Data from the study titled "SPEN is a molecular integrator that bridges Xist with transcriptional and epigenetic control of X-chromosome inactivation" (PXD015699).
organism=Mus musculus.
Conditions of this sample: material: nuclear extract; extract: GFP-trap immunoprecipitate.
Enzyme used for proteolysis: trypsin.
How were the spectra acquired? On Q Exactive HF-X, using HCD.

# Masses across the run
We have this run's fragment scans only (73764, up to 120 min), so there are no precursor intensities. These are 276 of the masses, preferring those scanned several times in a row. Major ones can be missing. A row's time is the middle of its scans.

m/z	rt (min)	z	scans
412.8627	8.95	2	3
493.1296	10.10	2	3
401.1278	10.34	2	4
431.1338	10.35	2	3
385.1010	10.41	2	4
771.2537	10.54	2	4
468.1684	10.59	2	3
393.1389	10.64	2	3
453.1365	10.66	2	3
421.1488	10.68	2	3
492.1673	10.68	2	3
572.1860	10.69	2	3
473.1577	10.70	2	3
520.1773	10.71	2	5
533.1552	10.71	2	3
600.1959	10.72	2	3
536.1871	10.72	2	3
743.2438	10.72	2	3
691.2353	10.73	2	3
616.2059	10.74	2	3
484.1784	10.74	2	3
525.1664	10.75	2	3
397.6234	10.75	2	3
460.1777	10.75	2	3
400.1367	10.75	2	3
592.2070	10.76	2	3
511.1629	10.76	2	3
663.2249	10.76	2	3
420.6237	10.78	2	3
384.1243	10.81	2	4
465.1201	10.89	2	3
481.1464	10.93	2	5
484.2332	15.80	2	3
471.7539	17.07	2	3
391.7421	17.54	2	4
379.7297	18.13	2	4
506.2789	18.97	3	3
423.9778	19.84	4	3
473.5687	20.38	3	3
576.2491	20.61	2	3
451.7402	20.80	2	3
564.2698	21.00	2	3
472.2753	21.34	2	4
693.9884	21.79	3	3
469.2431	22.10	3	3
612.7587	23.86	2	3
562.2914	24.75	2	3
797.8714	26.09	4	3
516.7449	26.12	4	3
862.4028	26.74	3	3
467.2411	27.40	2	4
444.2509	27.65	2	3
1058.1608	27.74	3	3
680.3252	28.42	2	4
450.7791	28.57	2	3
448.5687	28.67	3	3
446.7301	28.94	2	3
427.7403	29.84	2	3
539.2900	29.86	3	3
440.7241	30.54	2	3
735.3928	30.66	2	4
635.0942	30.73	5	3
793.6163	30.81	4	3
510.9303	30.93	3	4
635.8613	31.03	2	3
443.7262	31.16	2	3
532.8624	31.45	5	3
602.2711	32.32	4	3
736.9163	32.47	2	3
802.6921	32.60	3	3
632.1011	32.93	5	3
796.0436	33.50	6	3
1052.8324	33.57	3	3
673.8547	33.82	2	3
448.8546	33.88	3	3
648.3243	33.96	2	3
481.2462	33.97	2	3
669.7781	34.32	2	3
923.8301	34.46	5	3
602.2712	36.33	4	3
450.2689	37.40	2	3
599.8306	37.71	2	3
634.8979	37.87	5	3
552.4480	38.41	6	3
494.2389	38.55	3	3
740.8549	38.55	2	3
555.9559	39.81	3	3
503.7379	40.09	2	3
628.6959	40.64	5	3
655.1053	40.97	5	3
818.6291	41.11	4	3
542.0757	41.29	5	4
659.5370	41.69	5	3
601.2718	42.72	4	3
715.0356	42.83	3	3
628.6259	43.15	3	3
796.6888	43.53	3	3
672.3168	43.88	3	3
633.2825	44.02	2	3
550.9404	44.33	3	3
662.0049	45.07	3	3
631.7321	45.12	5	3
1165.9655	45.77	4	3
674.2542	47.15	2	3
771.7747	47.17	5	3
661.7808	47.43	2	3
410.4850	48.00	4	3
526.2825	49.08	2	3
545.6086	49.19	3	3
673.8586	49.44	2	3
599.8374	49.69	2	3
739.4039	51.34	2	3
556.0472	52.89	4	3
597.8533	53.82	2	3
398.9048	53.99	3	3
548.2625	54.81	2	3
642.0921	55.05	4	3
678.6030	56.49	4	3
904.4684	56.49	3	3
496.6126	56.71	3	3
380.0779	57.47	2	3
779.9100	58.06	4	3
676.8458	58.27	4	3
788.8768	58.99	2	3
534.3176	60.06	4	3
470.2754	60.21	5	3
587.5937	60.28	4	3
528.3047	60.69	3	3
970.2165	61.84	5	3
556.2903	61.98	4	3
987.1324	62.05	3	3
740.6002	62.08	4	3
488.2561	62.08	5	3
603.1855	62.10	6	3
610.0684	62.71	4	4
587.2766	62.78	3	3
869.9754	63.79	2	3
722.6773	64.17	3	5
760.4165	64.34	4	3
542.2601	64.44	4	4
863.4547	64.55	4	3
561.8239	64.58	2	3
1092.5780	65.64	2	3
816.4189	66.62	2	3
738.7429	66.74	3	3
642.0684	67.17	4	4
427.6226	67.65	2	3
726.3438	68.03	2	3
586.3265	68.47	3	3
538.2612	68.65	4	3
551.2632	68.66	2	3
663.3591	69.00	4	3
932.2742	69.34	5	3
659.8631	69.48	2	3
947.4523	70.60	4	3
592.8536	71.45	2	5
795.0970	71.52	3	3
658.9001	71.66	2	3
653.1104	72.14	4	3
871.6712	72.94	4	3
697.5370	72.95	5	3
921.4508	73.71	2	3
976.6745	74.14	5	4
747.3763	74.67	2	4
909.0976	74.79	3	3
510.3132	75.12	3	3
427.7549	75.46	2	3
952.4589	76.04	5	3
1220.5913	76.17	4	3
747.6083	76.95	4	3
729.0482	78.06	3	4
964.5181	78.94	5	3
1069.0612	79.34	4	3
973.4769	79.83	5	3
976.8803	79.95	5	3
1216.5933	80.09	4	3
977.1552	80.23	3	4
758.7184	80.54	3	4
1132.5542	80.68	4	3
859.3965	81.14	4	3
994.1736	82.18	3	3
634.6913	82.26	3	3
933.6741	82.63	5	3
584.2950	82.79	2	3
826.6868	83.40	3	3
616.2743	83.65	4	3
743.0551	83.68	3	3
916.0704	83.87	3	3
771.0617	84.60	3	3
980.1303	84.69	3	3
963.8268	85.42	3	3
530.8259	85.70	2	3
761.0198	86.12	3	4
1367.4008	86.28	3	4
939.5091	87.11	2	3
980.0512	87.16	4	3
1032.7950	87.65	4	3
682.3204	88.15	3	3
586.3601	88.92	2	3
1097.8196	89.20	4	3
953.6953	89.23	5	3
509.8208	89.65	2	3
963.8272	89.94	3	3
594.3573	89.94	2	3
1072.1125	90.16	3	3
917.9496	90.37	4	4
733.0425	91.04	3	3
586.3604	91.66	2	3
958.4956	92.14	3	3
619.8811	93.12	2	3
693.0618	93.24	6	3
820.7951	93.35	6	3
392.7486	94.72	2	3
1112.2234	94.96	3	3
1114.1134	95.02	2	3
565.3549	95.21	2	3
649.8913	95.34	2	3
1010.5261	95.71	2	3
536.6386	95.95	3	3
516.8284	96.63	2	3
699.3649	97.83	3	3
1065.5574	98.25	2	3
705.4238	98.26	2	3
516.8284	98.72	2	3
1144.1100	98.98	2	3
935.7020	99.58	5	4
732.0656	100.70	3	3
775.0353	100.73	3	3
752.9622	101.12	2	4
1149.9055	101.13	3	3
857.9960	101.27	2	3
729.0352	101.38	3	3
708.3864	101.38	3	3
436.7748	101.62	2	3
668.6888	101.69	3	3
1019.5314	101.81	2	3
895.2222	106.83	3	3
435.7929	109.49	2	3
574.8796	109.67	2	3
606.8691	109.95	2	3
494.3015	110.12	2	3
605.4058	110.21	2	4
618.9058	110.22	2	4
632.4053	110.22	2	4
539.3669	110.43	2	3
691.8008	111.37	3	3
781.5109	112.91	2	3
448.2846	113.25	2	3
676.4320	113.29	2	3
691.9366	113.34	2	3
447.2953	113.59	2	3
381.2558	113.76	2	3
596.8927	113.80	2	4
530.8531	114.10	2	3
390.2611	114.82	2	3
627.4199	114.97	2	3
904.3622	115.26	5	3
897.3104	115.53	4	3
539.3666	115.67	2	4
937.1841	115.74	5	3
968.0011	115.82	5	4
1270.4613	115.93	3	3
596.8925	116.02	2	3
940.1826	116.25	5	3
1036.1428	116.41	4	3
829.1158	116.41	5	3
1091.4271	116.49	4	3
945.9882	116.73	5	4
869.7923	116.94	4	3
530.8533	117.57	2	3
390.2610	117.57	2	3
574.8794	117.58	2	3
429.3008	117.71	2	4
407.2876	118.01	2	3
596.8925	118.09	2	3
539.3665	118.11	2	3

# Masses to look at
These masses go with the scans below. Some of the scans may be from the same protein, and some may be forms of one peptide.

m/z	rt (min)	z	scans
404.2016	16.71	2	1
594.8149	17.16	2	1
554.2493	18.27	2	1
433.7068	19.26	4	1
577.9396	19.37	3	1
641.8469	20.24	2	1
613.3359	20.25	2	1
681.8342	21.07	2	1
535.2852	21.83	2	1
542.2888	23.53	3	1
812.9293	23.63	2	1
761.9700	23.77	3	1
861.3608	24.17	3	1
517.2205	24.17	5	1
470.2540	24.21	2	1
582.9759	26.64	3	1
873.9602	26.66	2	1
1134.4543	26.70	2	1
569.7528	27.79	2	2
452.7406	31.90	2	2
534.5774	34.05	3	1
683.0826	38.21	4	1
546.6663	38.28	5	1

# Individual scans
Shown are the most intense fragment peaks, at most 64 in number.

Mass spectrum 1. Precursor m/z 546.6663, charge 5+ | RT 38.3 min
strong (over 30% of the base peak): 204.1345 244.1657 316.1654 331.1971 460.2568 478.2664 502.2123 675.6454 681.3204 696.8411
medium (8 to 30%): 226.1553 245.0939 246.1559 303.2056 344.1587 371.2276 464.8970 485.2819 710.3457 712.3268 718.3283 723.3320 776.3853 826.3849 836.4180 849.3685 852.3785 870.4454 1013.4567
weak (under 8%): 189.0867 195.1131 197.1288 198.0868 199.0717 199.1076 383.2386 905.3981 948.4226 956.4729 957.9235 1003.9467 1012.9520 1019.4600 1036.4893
Matches:
* KEEDVGVERGNLETHEDSQVFSPK: 90%
Fragment annotation: 226.1553 -> y2-H2O, 244.1657 -> y2, 331.1971 -> y3, 460.2568 -> y4-H2O, 478.2664 -> y4, 502.2123 -> b4, 675.6454 -> b18+++, 710.3457 -> y19+++, 718.3283 -> b19+++, 1003.9467 -> b18-H2O++, 1012.9520 -> b18++, 1013.4567 -> b18++ 13C, 1019.4600 -> y9-NH3, 1036.4893 -> y9

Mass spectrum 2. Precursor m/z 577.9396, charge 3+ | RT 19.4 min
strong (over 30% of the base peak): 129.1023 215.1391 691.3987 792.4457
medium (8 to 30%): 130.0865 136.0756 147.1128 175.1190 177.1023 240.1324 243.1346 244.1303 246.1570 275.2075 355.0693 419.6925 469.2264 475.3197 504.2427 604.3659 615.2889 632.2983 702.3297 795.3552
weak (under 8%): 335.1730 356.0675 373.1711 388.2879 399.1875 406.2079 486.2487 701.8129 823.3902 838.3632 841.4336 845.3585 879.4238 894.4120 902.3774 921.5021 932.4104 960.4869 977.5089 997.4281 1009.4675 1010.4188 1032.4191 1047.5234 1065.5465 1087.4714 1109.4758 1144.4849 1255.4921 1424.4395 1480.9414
Matches:
* DGHRKEDVYQEEAR: 99%
Fragment annotation: 136.0756 -> Y immonium, 175.1190 -> y1, 246.1570 -> y2, 419.6925 -> b7++, 469.2264 -> b8++, 504.2427 -> y4, 632.2983 -> y5, 795.3552 -> y6, 1009.4675 -> y8

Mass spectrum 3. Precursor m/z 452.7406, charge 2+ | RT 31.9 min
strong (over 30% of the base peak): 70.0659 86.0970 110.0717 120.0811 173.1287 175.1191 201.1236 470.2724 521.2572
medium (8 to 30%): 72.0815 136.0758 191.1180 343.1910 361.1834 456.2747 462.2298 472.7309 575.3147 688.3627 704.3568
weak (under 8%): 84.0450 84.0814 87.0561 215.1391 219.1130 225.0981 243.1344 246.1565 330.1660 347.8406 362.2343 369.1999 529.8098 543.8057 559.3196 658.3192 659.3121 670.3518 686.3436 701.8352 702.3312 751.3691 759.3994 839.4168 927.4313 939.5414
Matches:
* SLEITGER: 99%
Fragment annotation: 84.0450 -> E-H2O immonium, 86.0970 -> L/I immonium, 173.1287 -> a2, 175.1191 -> y1, 201.1236 -> b2, 330.1660 -> b3, 361.1834 -> y3, 462.2298 -> y4, 575.3147 -> y5, 686.3436 -> y6-H2O, 704.3568 -> y6

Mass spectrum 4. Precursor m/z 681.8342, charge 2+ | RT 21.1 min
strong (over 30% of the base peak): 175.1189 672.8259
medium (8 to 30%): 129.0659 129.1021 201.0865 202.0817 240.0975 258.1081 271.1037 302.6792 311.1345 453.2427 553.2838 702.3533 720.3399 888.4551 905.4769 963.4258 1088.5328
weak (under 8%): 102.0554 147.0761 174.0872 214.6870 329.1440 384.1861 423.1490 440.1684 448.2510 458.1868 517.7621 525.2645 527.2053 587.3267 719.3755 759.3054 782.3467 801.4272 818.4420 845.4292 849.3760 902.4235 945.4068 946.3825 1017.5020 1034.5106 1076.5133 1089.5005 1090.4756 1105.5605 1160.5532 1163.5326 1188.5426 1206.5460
Matches:
* EQAESVDSSRVR: 99%
Fragment annotation: 102.0554 -> a1, 175.1189 -> y1, 201.0865 -> int(AE), 240.0975 -> b2-H2O, 258.1081 -> b2, 311.1345 -> b3-H2O, 329.1440 -> b3, 453.2427 -> y8++, 458.1868 -> b4, 517.7621 -> y9++, 527.2053 -> b5-H2O, 553.2838 -> y10++, 587.3267 -> y5-NH3, 672.8259 -> prec-H2O++, 702.3533 -> y6-NH3, 719.3755 -> y6, 759.3054 -> b7, 801.4272 -> y7-NH3, 818.4420 -> y7, 888.4551 -> y8-NH3, 905.4769 -> y8, 1017.5020 -> y9-NH3, 1034.5106 -> y9, 1088.5328 -> y10-NH3, 1105.5605 -> y10, 1160.5532 -> a11, 1188.5426 -> b11
Probable second peptide in the scan: NSSINEGSTYHR [z=2] - 202.0817 -> b2, 720.3399 -> y6, 963.4258 -> y8, 1076.5133 -> y9, 1163.5326 -> y10

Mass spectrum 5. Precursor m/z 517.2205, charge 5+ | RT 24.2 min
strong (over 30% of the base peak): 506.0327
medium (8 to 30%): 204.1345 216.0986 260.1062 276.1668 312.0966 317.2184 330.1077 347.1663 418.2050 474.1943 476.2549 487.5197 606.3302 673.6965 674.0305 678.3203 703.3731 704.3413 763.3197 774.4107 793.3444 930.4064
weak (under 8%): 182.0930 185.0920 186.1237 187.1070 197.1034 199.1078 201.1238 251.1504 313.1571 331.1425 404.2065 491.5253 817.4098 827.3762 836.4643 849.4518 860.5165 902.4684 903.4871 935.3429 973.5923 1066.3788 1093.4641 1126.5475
Matches:
* GTRGSQMDSHSSGSNYHDSWETR: 90%
Fragment annotation: 276.1668 -> y2, 678.3203 -> y5, 763.3197 -> y13++, 793.3444 -> y6, 930.4064 -> y7, 1093.4641 -> y8

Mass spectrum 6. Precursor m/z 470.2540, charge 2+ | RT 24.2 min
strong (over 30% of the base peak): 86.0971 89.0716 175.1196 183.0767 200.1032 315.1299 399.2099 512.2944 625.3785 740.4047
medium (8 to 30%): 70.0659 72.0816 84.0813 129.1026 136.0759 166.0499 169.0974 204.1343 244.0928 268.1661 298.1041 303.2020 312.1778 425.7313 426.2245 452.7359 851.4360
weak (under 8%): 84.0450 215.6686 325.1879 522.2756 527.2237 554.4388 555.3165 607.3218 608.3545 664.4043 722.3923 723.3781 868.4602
Matches:
* AQDLLSHR: 99%
Fragment annotation: 84.0450 -> Q-NH3 immonium, 86.0971 -> L/I immonium, 175.1196 -> y1, 183.0767 -> b2-NH3, 200.1032 -> b2, 244.0928 -> int(QD), 298.1041 -> b3-NH3, 312.1778 -> y2, 315.1299 -> b3, 399.2099 -> y3, 425.7313 -> y7-H2O++, 426.2245 -> y7-NH3++, 512.2944 -> y4, 608.3545 -> y5-NH3, 625.3785 -> y5, 722.3923 -> y6-H2O, 723.3781 -> y6-NH3, 740.4047 -> y6, 851.4360 -> y7-NH3, 868.4602 -> y7

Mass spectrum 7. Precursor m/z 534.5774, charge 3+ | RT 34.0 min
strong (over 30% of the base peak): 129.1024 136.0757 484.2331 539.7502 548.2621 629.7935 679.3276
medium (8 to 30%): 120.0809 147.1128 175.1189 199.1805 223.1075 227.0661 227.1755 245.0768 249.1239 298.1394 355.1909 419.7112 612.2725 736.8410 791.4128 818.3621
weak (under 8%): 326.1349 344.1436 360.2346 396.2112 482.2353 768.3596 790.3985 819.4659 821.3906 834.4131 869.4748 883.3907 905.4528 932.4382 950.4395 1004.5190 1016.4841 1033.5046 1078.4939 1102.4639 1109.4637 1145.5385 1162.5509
Matches:
* EDVYQEEARSYGR: 99%
Fragment annotation: 136.0757 -> Y immonium, 175.1189 -> y1, 227.0661 -> b2-H2O, 245.0768 -> b2, 326.1349 -> b3-H2O, 344.1436 -> b3, 355.1909 -> y6++, 419.7112 -> y7++, 482.2353 -> y4, 484.2331 -> y8++, 539.7502 -> y9-NH3++, 548.2621 -> y9++, 629.7935 -> y10++, 679.3276 -> y11++, 736.8410 -> y12++, 821.3906 -> y7-NH3, 950.4395 -> y8-NH3, 1078.4939 -> y9-NH3

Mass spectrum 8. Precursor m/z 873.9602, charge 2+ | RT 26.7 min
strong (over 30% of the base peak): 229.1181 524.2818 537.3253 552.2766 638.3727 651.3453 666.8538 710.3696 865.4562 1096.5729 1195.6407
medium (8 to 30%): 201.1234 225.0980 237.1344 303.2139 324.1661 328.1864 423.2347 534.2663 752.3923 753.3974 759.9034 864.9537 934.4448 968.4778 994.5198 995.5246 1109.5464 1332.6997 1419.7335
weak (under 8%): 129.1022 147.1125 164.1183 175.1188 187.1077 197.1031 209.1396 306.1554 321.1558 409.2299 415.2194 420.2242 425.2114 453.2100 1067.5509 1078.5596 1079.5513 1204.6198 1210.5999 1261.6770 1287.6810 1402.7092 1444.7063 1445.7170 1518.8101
Matches:
* VEVSHVTLEDTPHRK: 99%
Fragment annotation: 129.1022 -> y1-H2O, 147.1125 -> y1, 187.1077 -> int(VS), 197.1031 -> int(SH-CO), 201.1234 -> a2, 209.1396 -> int(HV-CO), 225.0980 -> int(SH), 229.1181 -> b2, 237.1344 -> int(HV), 303.2139 -> y2, 306.1554 -> int(VSH-H2O), 324.1661 -> int(VSH), 328.1864 -> b3, 415.2194 -> b4, 423.2347 -> int(VSHV), 425.2114 -> int(SHVT), 453.2100 -> int(EVSH), 524.2818 -> a5, 534.2663 -> b5-H2O, 537.3253 -> y4, 552.2766 -> b5, 638.3727 -> y5, 651.3453 -> b6, 666.8538 -> y11++, 710.3696 -> y12++, 752.3923 -> b7, 753.3974 -> y6, 759.9034 -> y13++, 864.9537 -> prec-H2O++, 865.4562 -> prec-H2O++ 13C, 994.5198 -> b9, 995.5246 -> y8, 1078.5596 -> y9-H2O, 1079.5513 -> y9-NH3, 1096.5729 -> y9, 1109.5464 -> b10, 1195.6407 -> y10, 1210.5999 -> b11, 1332.6997 -> y11, 1402.7092 -> y12-NH3, 1419.7335 -> y12, 1444.7063 -> b13, 1445.7170 -> b13 13C, 1518.8101 -> y13

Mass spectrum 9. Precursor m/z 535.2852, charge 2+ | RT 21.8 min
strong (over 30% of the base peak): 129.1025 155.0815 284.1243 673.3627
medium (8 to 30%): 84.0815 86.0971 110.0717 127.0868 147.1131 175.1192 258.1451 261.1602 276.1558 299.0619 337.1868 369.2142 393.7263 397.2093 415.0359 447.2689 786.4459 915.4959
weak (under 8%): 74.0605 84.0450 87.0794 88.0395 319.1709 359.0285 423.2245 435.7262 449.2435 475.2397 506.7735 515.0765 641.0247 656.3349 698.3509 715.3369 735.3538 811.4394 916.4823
Matches:
* GPELPEKGSR: 99%
Fragment annotation: 84.0450 -> E-H2O immonium, 84.0815 -> K-NH3 immonium, 86.0971 -> L/I immonium, 127.0868 -> a2, 155.0815 -> b2, 175.1192 -> y1, 258.1451 -> int(EK), 284.1243 -> b3, 319.1709 -> y3, 337.1868 -> y6++, 369.2142 -> a4, 393.7263 -> y7++, 397.2093 -> b4, 447.2689 -> y4, 449.2435 -> y8-H2O++, 506.7735 -> y9++, 656.3349 -> y6-NH3, 673.3627 -> y6, 786.4459 -> y7, 915.4959 -> y8

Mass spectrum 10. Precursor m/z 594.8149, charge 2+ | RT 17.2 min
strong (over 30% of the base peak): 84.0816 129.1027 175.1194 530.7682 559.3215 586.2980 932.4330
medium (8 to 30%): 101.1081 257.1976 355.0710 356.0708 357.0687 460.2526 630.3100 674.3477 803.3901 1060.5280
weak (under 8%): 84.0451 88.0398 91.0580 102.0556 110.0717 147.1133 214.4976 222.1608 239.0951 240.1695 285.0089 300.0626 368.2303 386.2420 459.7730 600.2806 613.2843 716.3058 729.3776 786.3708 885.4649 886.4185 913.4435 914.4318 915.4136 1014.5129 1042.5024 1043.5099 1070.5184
Matches:
* KKEEDVGVER: 99%
Fragment annotation: 84.0451 -> E-H2O immonium, 84.0816 -> K-NH3 immonium, 88.0398 -> D immonium, 101.1081 -> a1, 102.0556 -> E immonium, 175.1194 -> y1, 240.1695 -> b2-NH3, 257.1976 -> b2, 368.2303 -> b3-H2O, 386.2420 -> b3, 460.2526 -> y4, 530.7682 -> y9++, 559.3215 -> y5, 586.2980 -> prec-NH3++, 613.2843 -> b5-NH3, 630.3100 -> b5, 674.3477 -> y6, 729.3776 -> b6, 786.3708 -> y7-NH3, 803.3901 -> y7, 885.4649 -> b8, 915.4136 -> y8-NH3, 932.4330 -> y8, 1014.5129 -> b9, 1043.5099 -> y9-NH3, 1060.5280 -> y9

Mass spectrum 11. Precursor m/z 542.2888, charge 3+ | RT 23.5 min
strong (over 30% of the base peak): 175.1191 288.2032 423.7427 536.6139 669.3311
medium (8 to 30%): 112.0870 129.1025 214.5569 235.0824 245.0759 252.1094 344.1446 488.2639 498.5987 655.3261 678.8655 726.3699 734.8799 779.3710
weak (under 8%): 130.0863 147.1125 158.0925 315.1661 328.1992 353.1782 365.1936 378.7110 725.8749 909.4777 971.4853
Matches:
* NHLREESSRVELR: 99%
Fragment annotation: 112.0870 -> R-NH3 immonium, 158.0925 -> y1-NH3, 175.1191 -> y1, 235.0824 -> b2-NH3, 252.1094 -> b2, 288.2032 -> y2, 328.1992 -> y5-NH3++, 365.1936 -> b3, 423.7427 -> y7++, 488.2639 -> y8++, 536.6139 -> prec-NH3+++, 669.3311 -> b11++, 678.8655 -> y11-NH3++, 725.8749 -> b12++, 726.3699 -> b12++ 13C

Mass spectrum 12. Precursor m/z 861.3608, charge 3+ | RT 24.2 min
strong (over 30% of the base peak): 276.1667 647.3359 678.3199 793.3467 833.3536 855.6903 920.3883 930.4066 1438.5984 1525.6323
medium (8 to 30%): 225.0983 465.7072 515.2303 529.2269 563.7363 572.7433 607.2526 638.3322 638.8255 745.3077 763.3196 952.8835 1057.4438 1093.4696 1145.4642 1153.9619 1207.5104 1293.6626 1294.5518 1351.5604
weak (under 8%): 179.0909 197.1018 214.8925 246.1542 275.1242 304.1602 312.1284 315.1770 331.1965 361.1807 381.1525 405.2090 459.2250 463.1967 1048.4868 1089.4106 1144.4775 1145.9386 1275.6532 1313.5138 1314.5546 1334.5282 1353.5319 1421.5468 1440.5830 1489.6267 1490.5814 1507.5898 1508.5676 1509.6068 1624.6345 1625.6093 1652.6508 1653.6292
Same neutral mass as scan 5, at another charge and at about the same time. Recurring here: scan 5's y2, y5, y6, y7, y8 and y13++.
Matches:
* GTRGSQMDSHSSGSNYHDSWETR: 99%
Fragment annotation: 197.1018 -> int(SH-CO), 225.0983 -> int(SH), 276.1667 -> y2, 312.1284 -> int(SHS), 315.1770 -> b3, 405.2090 -> y3, 465.7072 -> y7++, 529.2269 -> b10++, 563.7363 -> b11-H2O++, 572.7433 -> b11++, 607.2526 -> b12-H2O++, 678.3199 -> y5, 745.3077 -> b15++, 763.3196 -> y13++, 793.3467 -> y6, 833.3536 -> b8, 855.6903 -> prec-NH3+++, 920.3883 -> b9, 930.4066 -> y7, 952.8835 -> b18++, 1057.4438 -> b10, 1093.4696 -> y8, 1144.4775 -> b11, 1153.9619 -> b21++, 1207.5104 -> y9, 1294.5518 -> y10, 1334.5282 -> y11-NH3, 1351.5604 -> y11, 1438.5984 -> y12, 1525.6323 -> y13

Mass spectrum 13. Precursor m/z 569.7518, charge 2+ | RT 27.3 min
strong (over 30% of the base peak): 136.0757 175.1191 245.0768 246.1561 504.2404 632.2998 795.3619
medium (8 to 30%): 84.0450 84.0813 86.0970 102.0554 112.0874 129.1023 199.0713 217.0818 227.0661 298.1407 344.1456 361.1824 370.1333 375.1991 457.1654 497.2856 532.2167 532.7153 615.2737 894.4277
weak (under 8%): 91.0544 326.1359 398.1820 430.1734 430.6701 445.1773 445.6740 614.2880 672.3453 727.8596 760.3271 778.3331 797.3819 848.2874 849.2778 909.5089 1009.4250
Against scan 7, the neutral mass is about 463.22 Da lighter. Recurring here: scan 7's b2, b3 and y1. Moved by the same mass, divided by the ion's charge: scan 7's y10++ to 398.1820 (y6++ here).
Matches:
* EDVYQEEAR: 99%
Fragment annotation: 84.0450 -> E-H2O immonium, 102.0554 -> a1, 112.0874 -> R-NH3 immonium, 136.0757 -> Y immonium, 175.1191 -> y1, 217.0818 -> a2, 227.0661 -> b2-H2O, 245.0768 -> b2, 246.1561 -> y2, 326.1359 -> b3-H2O, 344.1456 -> b3, 375.1991 -> y3, 398.1820 -> y6++, 504.2404 -> y4, 614.2880 -> y5-H2O, 615.2737 -> y5-NH3, 632.2998 -> y5, 778.3331 -> y6-NH3, 795.3619 -> y6, 894.4277 -> y7

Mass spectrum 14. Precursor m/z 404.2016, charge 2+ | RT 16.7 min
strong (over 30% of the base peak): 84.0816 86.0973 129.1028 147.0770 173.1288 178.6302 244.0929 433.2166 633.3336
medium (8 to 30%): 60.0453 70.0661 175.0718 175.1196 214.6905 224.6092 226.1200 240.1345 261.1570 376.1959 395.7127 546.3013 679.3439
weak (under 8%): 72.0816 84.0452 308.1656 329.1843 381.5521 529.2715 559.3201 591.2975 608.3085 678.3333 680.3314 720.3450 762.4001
Matches:
* SSSLGSNR: 99%
Fragment annotation: 60.0453 -> a1, 86.0973 -> L/I immonium, 147.0770 -> a2, 175.0718 -> b2, 175.1196 -> y1, 244.0929 -> b3-H2O, 308.1656 -> y6-H2O++, 376.1959 -> y3, 433.2166 -> y4, 529.2715 -> y5-NH3, 546.3013 -> y5, 633.3336 -> y6

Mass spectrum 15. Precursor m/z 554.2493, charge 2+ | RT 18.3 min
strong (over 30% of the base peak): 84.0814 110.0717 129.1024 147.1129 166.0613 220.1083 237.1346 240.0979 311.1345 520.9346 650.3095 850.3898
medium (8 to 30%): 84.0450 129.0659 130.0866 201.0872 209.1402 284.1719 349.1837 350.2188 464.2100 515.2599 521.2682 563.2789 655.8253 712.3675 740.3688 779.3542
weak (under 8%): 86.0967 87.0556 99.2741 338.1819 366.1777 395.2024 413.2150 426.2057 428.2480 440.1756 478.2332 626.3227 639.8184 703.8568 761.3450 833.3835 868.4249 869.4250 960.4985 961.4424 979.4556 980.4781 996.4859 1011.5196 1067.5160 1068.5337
Relative to scan 4, this peptide measures about 255.17 Da lighter. Shifted by that mass: scan 4's y6 to 464.2100 (y4 here), y7 to 563.2789 (y5 here), y8 to 650.3095 (y6 here), y9 to 779.3542 (y7 here), y10 to 850.3898 (y8 here).
Matches:
* EQAESVDSSR: 99%
Fragment annotation: 84.0450 -> E-H2O immonium, 240.0979 -> b2-H2O, 311.1345 -> b3-H2O, 349.1837 -> y3, 440.1756 -> b4-H2O, 464.2100 -> y4, 563.2789 -> y5, 650.3095 -> y6, 761.3450 -> y7-H2O, 779.3542 -> y7, 850.3898 -> y8

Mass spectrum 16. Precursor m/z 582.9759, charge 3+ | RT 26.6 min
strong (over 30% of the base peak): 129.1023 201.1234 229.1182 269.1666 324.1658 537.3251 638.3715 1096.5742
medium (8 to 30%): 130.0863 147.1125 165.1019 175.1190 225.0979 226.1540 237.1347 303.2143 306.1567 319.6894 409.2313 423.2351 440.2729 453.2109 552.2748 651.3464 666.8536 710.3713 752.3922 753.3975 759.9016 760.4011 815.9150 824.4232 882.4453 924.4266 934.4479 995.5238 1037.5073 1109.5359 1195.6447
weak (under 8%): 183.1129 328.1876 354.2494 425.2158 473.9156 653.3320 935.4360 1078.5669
The same neutral mass as scan 8, in a different charge state and at about the same time. The peaks in common include scan 8's y5, y6, y8, y9, y10, y11++, y12++ and y13++.
Matches:
* VEVSHVTLEDTPHRK: 99%
Fragment annotation: 129.1023 -> y1-H2O, 130.0863 -> y1-NH3, 147.1125 -> y1, 201.1234 -> a2, 225.0979 -> int(SH), 229.1182 -> b2, 237.1347 -> int(HV), 269.1666 -> y4++, 303.2143 -> y2, 306.1567 -> int(VSH-H2O), 319.6894 -> y5++, 324.1658 -> int(VSH), 328.1876 -> b3, 423.2351 -> int(VSHV), 425.2158 -> int(SHVT), 440.2729 -> y3, 453.2109 -> int(EVSH), 473.9156 -> y12+++, 537.3251 -> y4, 552.2748 -> b5, 638.3715 -> y5, 651.3464 -> b6, 666.8536 -> y11++, 710.3713 -> y12++, 752.3922 -> b7, 753.3975 -> y6, 759.9016 -> y13++, 760.4011 -> y13++ 13C, 815.9150 -> y14-NH3++, 824.4232 -> y14++, 882.4453 -> y7, 995.5238 -> y8, 1078.5669 -> y9-H2O, 1096.5742 -> y9, 1109.5359 -> b10, 1195.6447 -> y10

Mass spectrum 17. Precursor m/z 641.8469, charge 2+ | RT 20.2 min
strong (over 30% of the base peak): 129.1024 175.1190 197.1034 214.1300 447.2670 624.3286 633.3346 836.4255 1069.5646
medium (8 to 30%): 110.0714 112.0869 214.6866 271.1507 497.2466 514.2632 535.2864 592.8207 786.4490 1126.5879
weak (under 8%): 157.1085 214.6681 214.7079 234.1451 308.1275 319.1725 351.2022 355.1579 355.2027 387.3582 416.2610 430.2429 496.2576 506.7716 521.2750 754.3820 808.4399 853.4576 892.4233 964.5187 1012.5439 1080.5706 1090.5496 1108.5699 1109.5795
Relative to scan 9, the neutral mass is about 213.12 Da heavier. Shared peaks include that scan's y1, y3, y4, y7 and y9++. Shifted by that mass: that scan's b3 to 497.2466 (b5 here).
Matches:
* GRGPELPEKGSR: 98%
Fragment annotation: 112.0869 -> R-NH3 immonium, 157.1085 -> y1-H2O, 175.1190 -> y1, 197.1034 -> b2-NH3, 214.1300 -> b2, 271.1507 -> b3, 319.1725 -> y3, 430.2429 -> y4-NH3, 447.2670 -> y4, 497.2466 -> b5, 506.7716 -> y9++, 535.2864 -> y10++, 633.3346 -> prec-NH3++, 786.4490 -> y7, 836.4255 -> b8, 964.5187 -> b9, 1012.5439 -> y9, 1069.5646 -> y10, 1108.5699 -> b11, 1109.5795 -> b11 13C

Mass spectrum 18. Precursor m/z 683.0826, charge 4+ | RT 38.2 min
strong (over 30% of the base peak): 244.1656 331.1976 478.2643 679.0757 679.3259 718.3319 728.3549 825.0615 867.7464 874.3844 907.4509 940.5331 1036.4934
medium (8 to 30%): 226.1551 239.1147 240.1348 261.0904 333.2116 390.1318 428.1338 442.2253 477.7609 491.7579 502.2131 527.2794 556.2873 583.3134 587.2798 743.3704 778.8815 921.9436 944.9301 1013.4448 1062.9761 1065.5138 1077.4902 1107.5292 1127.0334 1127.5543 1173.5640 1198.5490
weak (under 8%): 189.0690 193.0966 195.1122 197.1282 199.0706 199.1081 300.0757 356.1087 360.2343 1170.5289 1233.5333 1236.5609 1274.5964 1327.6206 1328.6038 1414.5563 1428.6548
The same neutral mass as scan 1, at another charge and at about the same time. The peaks in common include that scan's b4, b19+++, y2, y3, y4 and y9.
Matches:
* KEEDVGVERGNLETHEDSQVFSPK: 90%
Fragment annotation: 226.1551 -> y2-H2O, 239.1147 -> int(TH), 240.1348 -> b2-H2O, 244.1656 -> y2, 331.1976 -> y3, 478.2643 -> y4, 502.2131 -> b4, 587.2798 -> y10++, 718.3319 -> b19+++, 728.3549 -> b13++, 743.3704 -> y20+++, 778.8815 -> b14++, 867.7464 -> y23+++, 907.4509 -> y8, 1036.4934 -> y9, 1173.5640 -> y10, 1274.5964 -> y11

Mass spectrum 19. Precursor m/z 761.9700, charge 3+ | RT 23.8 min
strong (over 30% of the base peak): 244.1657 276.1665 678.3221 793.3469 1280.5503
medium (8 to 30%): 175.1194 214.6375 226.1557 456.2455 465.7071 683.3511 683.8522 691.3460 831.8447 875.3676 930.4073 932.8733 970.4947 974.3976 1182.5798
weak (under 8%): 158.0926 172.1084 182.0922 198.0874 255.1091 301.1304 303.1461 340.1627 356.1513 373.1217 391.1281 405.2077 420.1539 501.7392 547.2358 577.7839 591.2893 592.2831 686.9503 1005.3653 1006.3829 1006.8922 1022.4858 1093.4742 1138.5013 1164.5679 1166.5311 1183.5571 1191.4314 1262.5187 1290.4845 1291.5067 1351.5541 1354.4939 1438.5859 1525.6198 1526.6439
Relative to scan 12, the neutral mass is about 298.17 Da lighter. The peaks in common include scan 12's y5, y6, y7, y7++, y8, y11, y12 and y13.
Matches:
* GSQM(ox)DSHSSGSNYHDSWETR: 99%
Fragment annotation: 158.0926 -> y1-NH3, 175.1194 -> y1, 255.1091 -> b3-H2O, 276.1665 -> y2, 301.1304 -> int(YH), 391.1281 -> int(QM(ox)D), 405.2077 -> y3, 420.1539 -> b4, 465.7071 -> y7++, 547.2358 -> y8++, 591.2893 -> y4, 678.3221 -> y5, 793.3469 -> y6, 831.8447 -> y14++, 875.3676 -> y15++, 930.4073 -> y7, 932.8733 -> y16++, 974.3976 -> y17-CH4SO++, 1006.3829 -> y17++, 1006.8922 -> y17++ 13C, 1093.4742 -> y8, 1191.4314 -> b12, 1351.5541 -> y11, 1354.4939 -> b13, 1438.5859 -> y12, 1525.6198 -> y13

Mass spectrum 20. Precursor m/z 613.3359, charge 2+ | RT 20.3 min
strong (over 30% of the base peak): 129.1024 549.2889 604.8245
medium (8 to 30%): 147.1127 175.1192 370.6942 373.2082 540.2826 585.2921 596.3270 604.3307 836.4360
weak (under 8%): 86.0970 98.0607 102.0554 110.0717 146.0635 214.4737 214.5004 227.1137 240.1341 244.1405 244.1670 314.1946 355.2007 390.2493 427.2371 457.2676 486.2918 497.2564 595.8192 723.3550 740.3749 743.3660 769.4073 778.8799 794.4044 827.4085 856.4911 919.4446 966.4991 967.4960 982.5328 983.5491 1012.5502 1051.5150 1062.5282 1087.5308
Matches:
* SRGRGPELPEK: 99%
Fragment annotation: 86.0970 -> L/I immonium, 102.0554 -> E immonium, 129.1024 -> y1-H2O, 147.1127 -> y1, 227.1137 -> b2-NH3, 244.1405 -> b2, 355.2007 -> y3-H2O, 370.6942 -> b7++, 373.2082 -> y3, 427.2371 -> b8++, 457.2676 -> b4, 486.2918 -> y4, 497.2564 -> b5-NH3, 540.2826 -> b10++, 604.3307 -> prec-H2O++, 604.8245 -> prec-NH3++, 723.3550 -> b7-NH3, 740.3749 -> b7, 769.4073 -> y7, 836.4360 -> b8-NH3, 982.5328 -> y9, 1062.5282 -> b10-NH3

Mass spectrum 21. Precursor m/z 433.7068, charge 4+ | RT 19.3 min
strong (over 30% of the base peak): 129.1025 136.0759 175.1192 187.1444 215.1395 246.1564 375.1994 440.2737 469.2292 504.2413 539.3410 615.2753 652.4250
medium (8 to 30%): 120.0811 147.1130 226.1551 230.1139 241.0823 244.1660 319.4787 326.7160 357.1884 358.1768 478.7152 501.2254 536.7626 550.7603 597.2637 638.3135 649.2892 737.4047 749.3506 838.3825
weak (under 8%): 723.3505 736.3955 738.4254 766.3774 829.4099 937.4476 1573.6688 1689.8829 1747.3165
Same neutral mass as scan 2, at another charge and at about the same time. Recurring here: scan 2's b8++, y1, y2 and y4.
Matches:
* DGHRKEDVYQEEAR: 99%
Fragment annotation: 136.0759 -> Y immonium, 175.1192 -> y1, 246.1564 -> y2, 357.1884 -> y3-H2O, 358.1768 -> y3-NH3, 375.1994 -> y3, 469.2292 -> b8++, 504.2413 -> y4, 550.7603 -> b9++, 615.2753 -> y5-NH3, 723.3505 -> b6, 838.3825 -> b7, 937.4476 -> b8

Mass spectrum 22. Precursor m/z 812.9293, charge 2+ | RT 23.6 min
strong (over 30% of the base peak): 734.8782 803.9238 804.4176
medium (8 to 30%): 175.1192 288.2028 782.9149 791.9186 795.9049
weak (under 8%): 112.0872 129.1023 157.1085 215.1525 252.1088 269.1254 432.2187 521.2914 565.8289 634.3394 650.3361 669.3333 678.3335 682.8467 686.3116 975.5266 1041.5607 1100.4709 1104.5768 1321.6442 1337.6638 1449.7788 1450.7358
Same neutral mass as scan 11, in a different charge state and at about the same time. Recurring here: scan 11's b2, b11++, y1 and y2.
Matches:
* NHLREESSRVELR: 90%
Fragment annotation: 112.0872 -> R-NH3 immonium, 157.1085 -> y1-H2O, 175.1192 -> y1, 252.1088 -> b2, 288.2028 -> y2, 521.2914 -> b4, 650.3361 -> b5, 669.3333 -> b11++, 803.9238 -> prec-H2O++, 804.4176 -> prec-NH3++, 975.5266 -> y8, 1104.5768 -> y9, 1337.6638 -> b11, 1450.7358 -> b12

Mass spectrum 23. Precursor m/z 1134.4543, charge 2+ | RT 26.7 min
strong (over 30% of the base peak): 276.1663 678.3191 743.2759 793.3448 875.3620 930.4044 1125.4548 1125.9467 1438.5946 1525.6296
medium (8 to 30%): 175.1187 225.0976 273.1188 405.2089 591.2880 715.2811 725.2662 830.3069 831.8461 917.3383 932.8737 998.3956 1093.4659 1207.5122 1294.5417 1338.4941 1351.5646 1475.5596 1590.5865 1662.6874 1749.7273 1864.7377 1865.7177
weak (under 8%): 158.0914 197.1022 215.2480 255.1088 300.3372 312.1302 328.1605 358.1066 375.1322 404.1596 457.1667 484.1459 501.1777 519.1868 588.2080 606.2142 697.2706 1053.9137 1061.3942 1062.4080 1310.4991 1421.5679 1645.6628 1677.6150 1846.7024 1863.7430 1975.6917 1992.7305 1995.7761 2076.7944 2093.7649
Relative to scan 19, this peptide measures about 15.99 Da lighter. Recurring here: scan 19's y7, y8, y11, y12, y13, y14++, y15++ and y16++. Moved by the same mass, divided by the ion's charge: scan 19's b4 to 404.1596, b13 to 1338.4941, y17++ to 998.3956.
Matches:
* GSQMDSHSSGSNYHDSWETR: 99%
Fragment annotation: 158.0914 -> y1-NH3, 175.1187 -> y1, 197.1022 -> int(SH-CO), 225.0976 -> int(SH), 255.1088 -> b3-H2O, 273.1188 -> b3, 276.1663 -> y2, 312.1302 -> int(SHS), 375.1322 -> int(QMD), 404.1596 -> b4, 405.2089 -> y3, 501.1777 -> b5-H2O, 519.1868 -> b5, 588.2080 -> b6-H2O, 591.2880 -> y4, 606.2142 -> b6, 678.3191 -> y5, 715.2811 -> a7, 725.2662 -> b7-H2O, 743.2759 -> b7, 793.3448 -> y6, 830.3069 -> b8, 831.8461 -> y14++, 875.3620 -> y15++, 917.3383 -> b9, 930.4044 -> y7, 932.8737 -> y16++, 998.3956 -> y17++, 1053.9137 -> y18-NH3++, 1061.3942 -> b11, 1093.4659 -> y8, 1125.4548 -> prec-H2O++, 1125.9467 -> prec-NH3++, 1207.5122 -> y9, 1294.5417 -> y10, 1310.4991 -> a13, 1338.4941 -> b13, 1351.5646 -> y11, 1421.5679 -> y12-NH3, 1438.5946 -> y12, 1475.5596 -> b14, 1525.6296 -> y13, 1590.5865 -> b15, 1645.6628 -> y14-NH3, 1662.6874 -> y14, 1677.6150 -> b16, 1749.7273 -> y15, 1864.7377 -> y16, 1992.7305 -> b18, 1995.7761 -> y17

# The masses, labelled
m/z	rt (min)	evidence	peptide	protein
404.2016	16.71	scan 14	SSSLGSNR	Zc3h13
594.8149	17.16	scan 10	KKEEDVGVER	Zc3h13
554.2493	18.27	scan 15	EQAESVDSSR	Zc3h13
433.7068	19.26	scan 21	DGHRKEDVYQEEAR	Zc3h13
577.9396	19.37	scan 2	DGHRKEDVYQEEAR	Zc3h13
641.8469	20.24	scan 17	GRGPELPEKGSR	Zc3h13
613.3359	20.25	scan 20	SRGRGPELPEK	Zc3h13
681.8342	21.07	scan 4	EQAESVDSSRVR	Zc3h13
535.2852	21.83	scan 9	GPELPEKGSR	Zc3h13
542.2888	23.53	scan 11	NHLREESSRVELR	Zc3h13
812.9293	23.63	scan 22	NHLREESSRVELR	Zc3h13
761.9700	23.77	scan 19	GSQM(ox)DSHSSGSNYHDSWETR	Zc3h13
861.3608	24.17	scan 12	GTRGSQMDSHSSGSNYHDSWETR	Zc3h13
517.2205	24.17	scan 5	GTRGSQMDSHSSGSNYHDSWETR	Zc3h13
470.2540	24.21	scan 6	AQDLLSHR	Zc3h13
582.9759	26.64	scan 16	VEVSHVTLEDTPHRK	Zc3h13
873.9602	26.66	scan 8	VEVSHVTLEDTPHRK	Zc3h13
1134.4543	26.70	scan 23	GSQMDSHSSGSNYHDSWETR	Zc3h13
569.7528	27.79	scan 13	EDVYQEEAR	Zc3h13
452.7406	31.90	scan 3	SLEITGER	Zc3h13
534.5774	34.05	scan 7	EDVYQEEARSYGR	Zc3h13
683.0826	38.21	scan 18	KEEDVGVERGNLETHEDSQVFSPK	Zc3h13
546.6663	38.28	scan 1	KEEDVGVERGNLETHEDSQVFSPK	Zc3h13

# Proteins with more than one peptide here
- Scans 1, 2, 3, 4, 5, 6, 7, 8, 9, 10, 11, 12, 13, 14, 15, 16, 17, 18, 19, 20, 21, 22 and 23: 17 peptides of Zinc finger CCCH domain-containing protein 13 (Zc3h13, E9Q784). These scans cover residues 575-605, 624-660, 998-1017, 1047-1071, 1233-1247, 1254-1261 and 1305-1312 of its 1729 residues.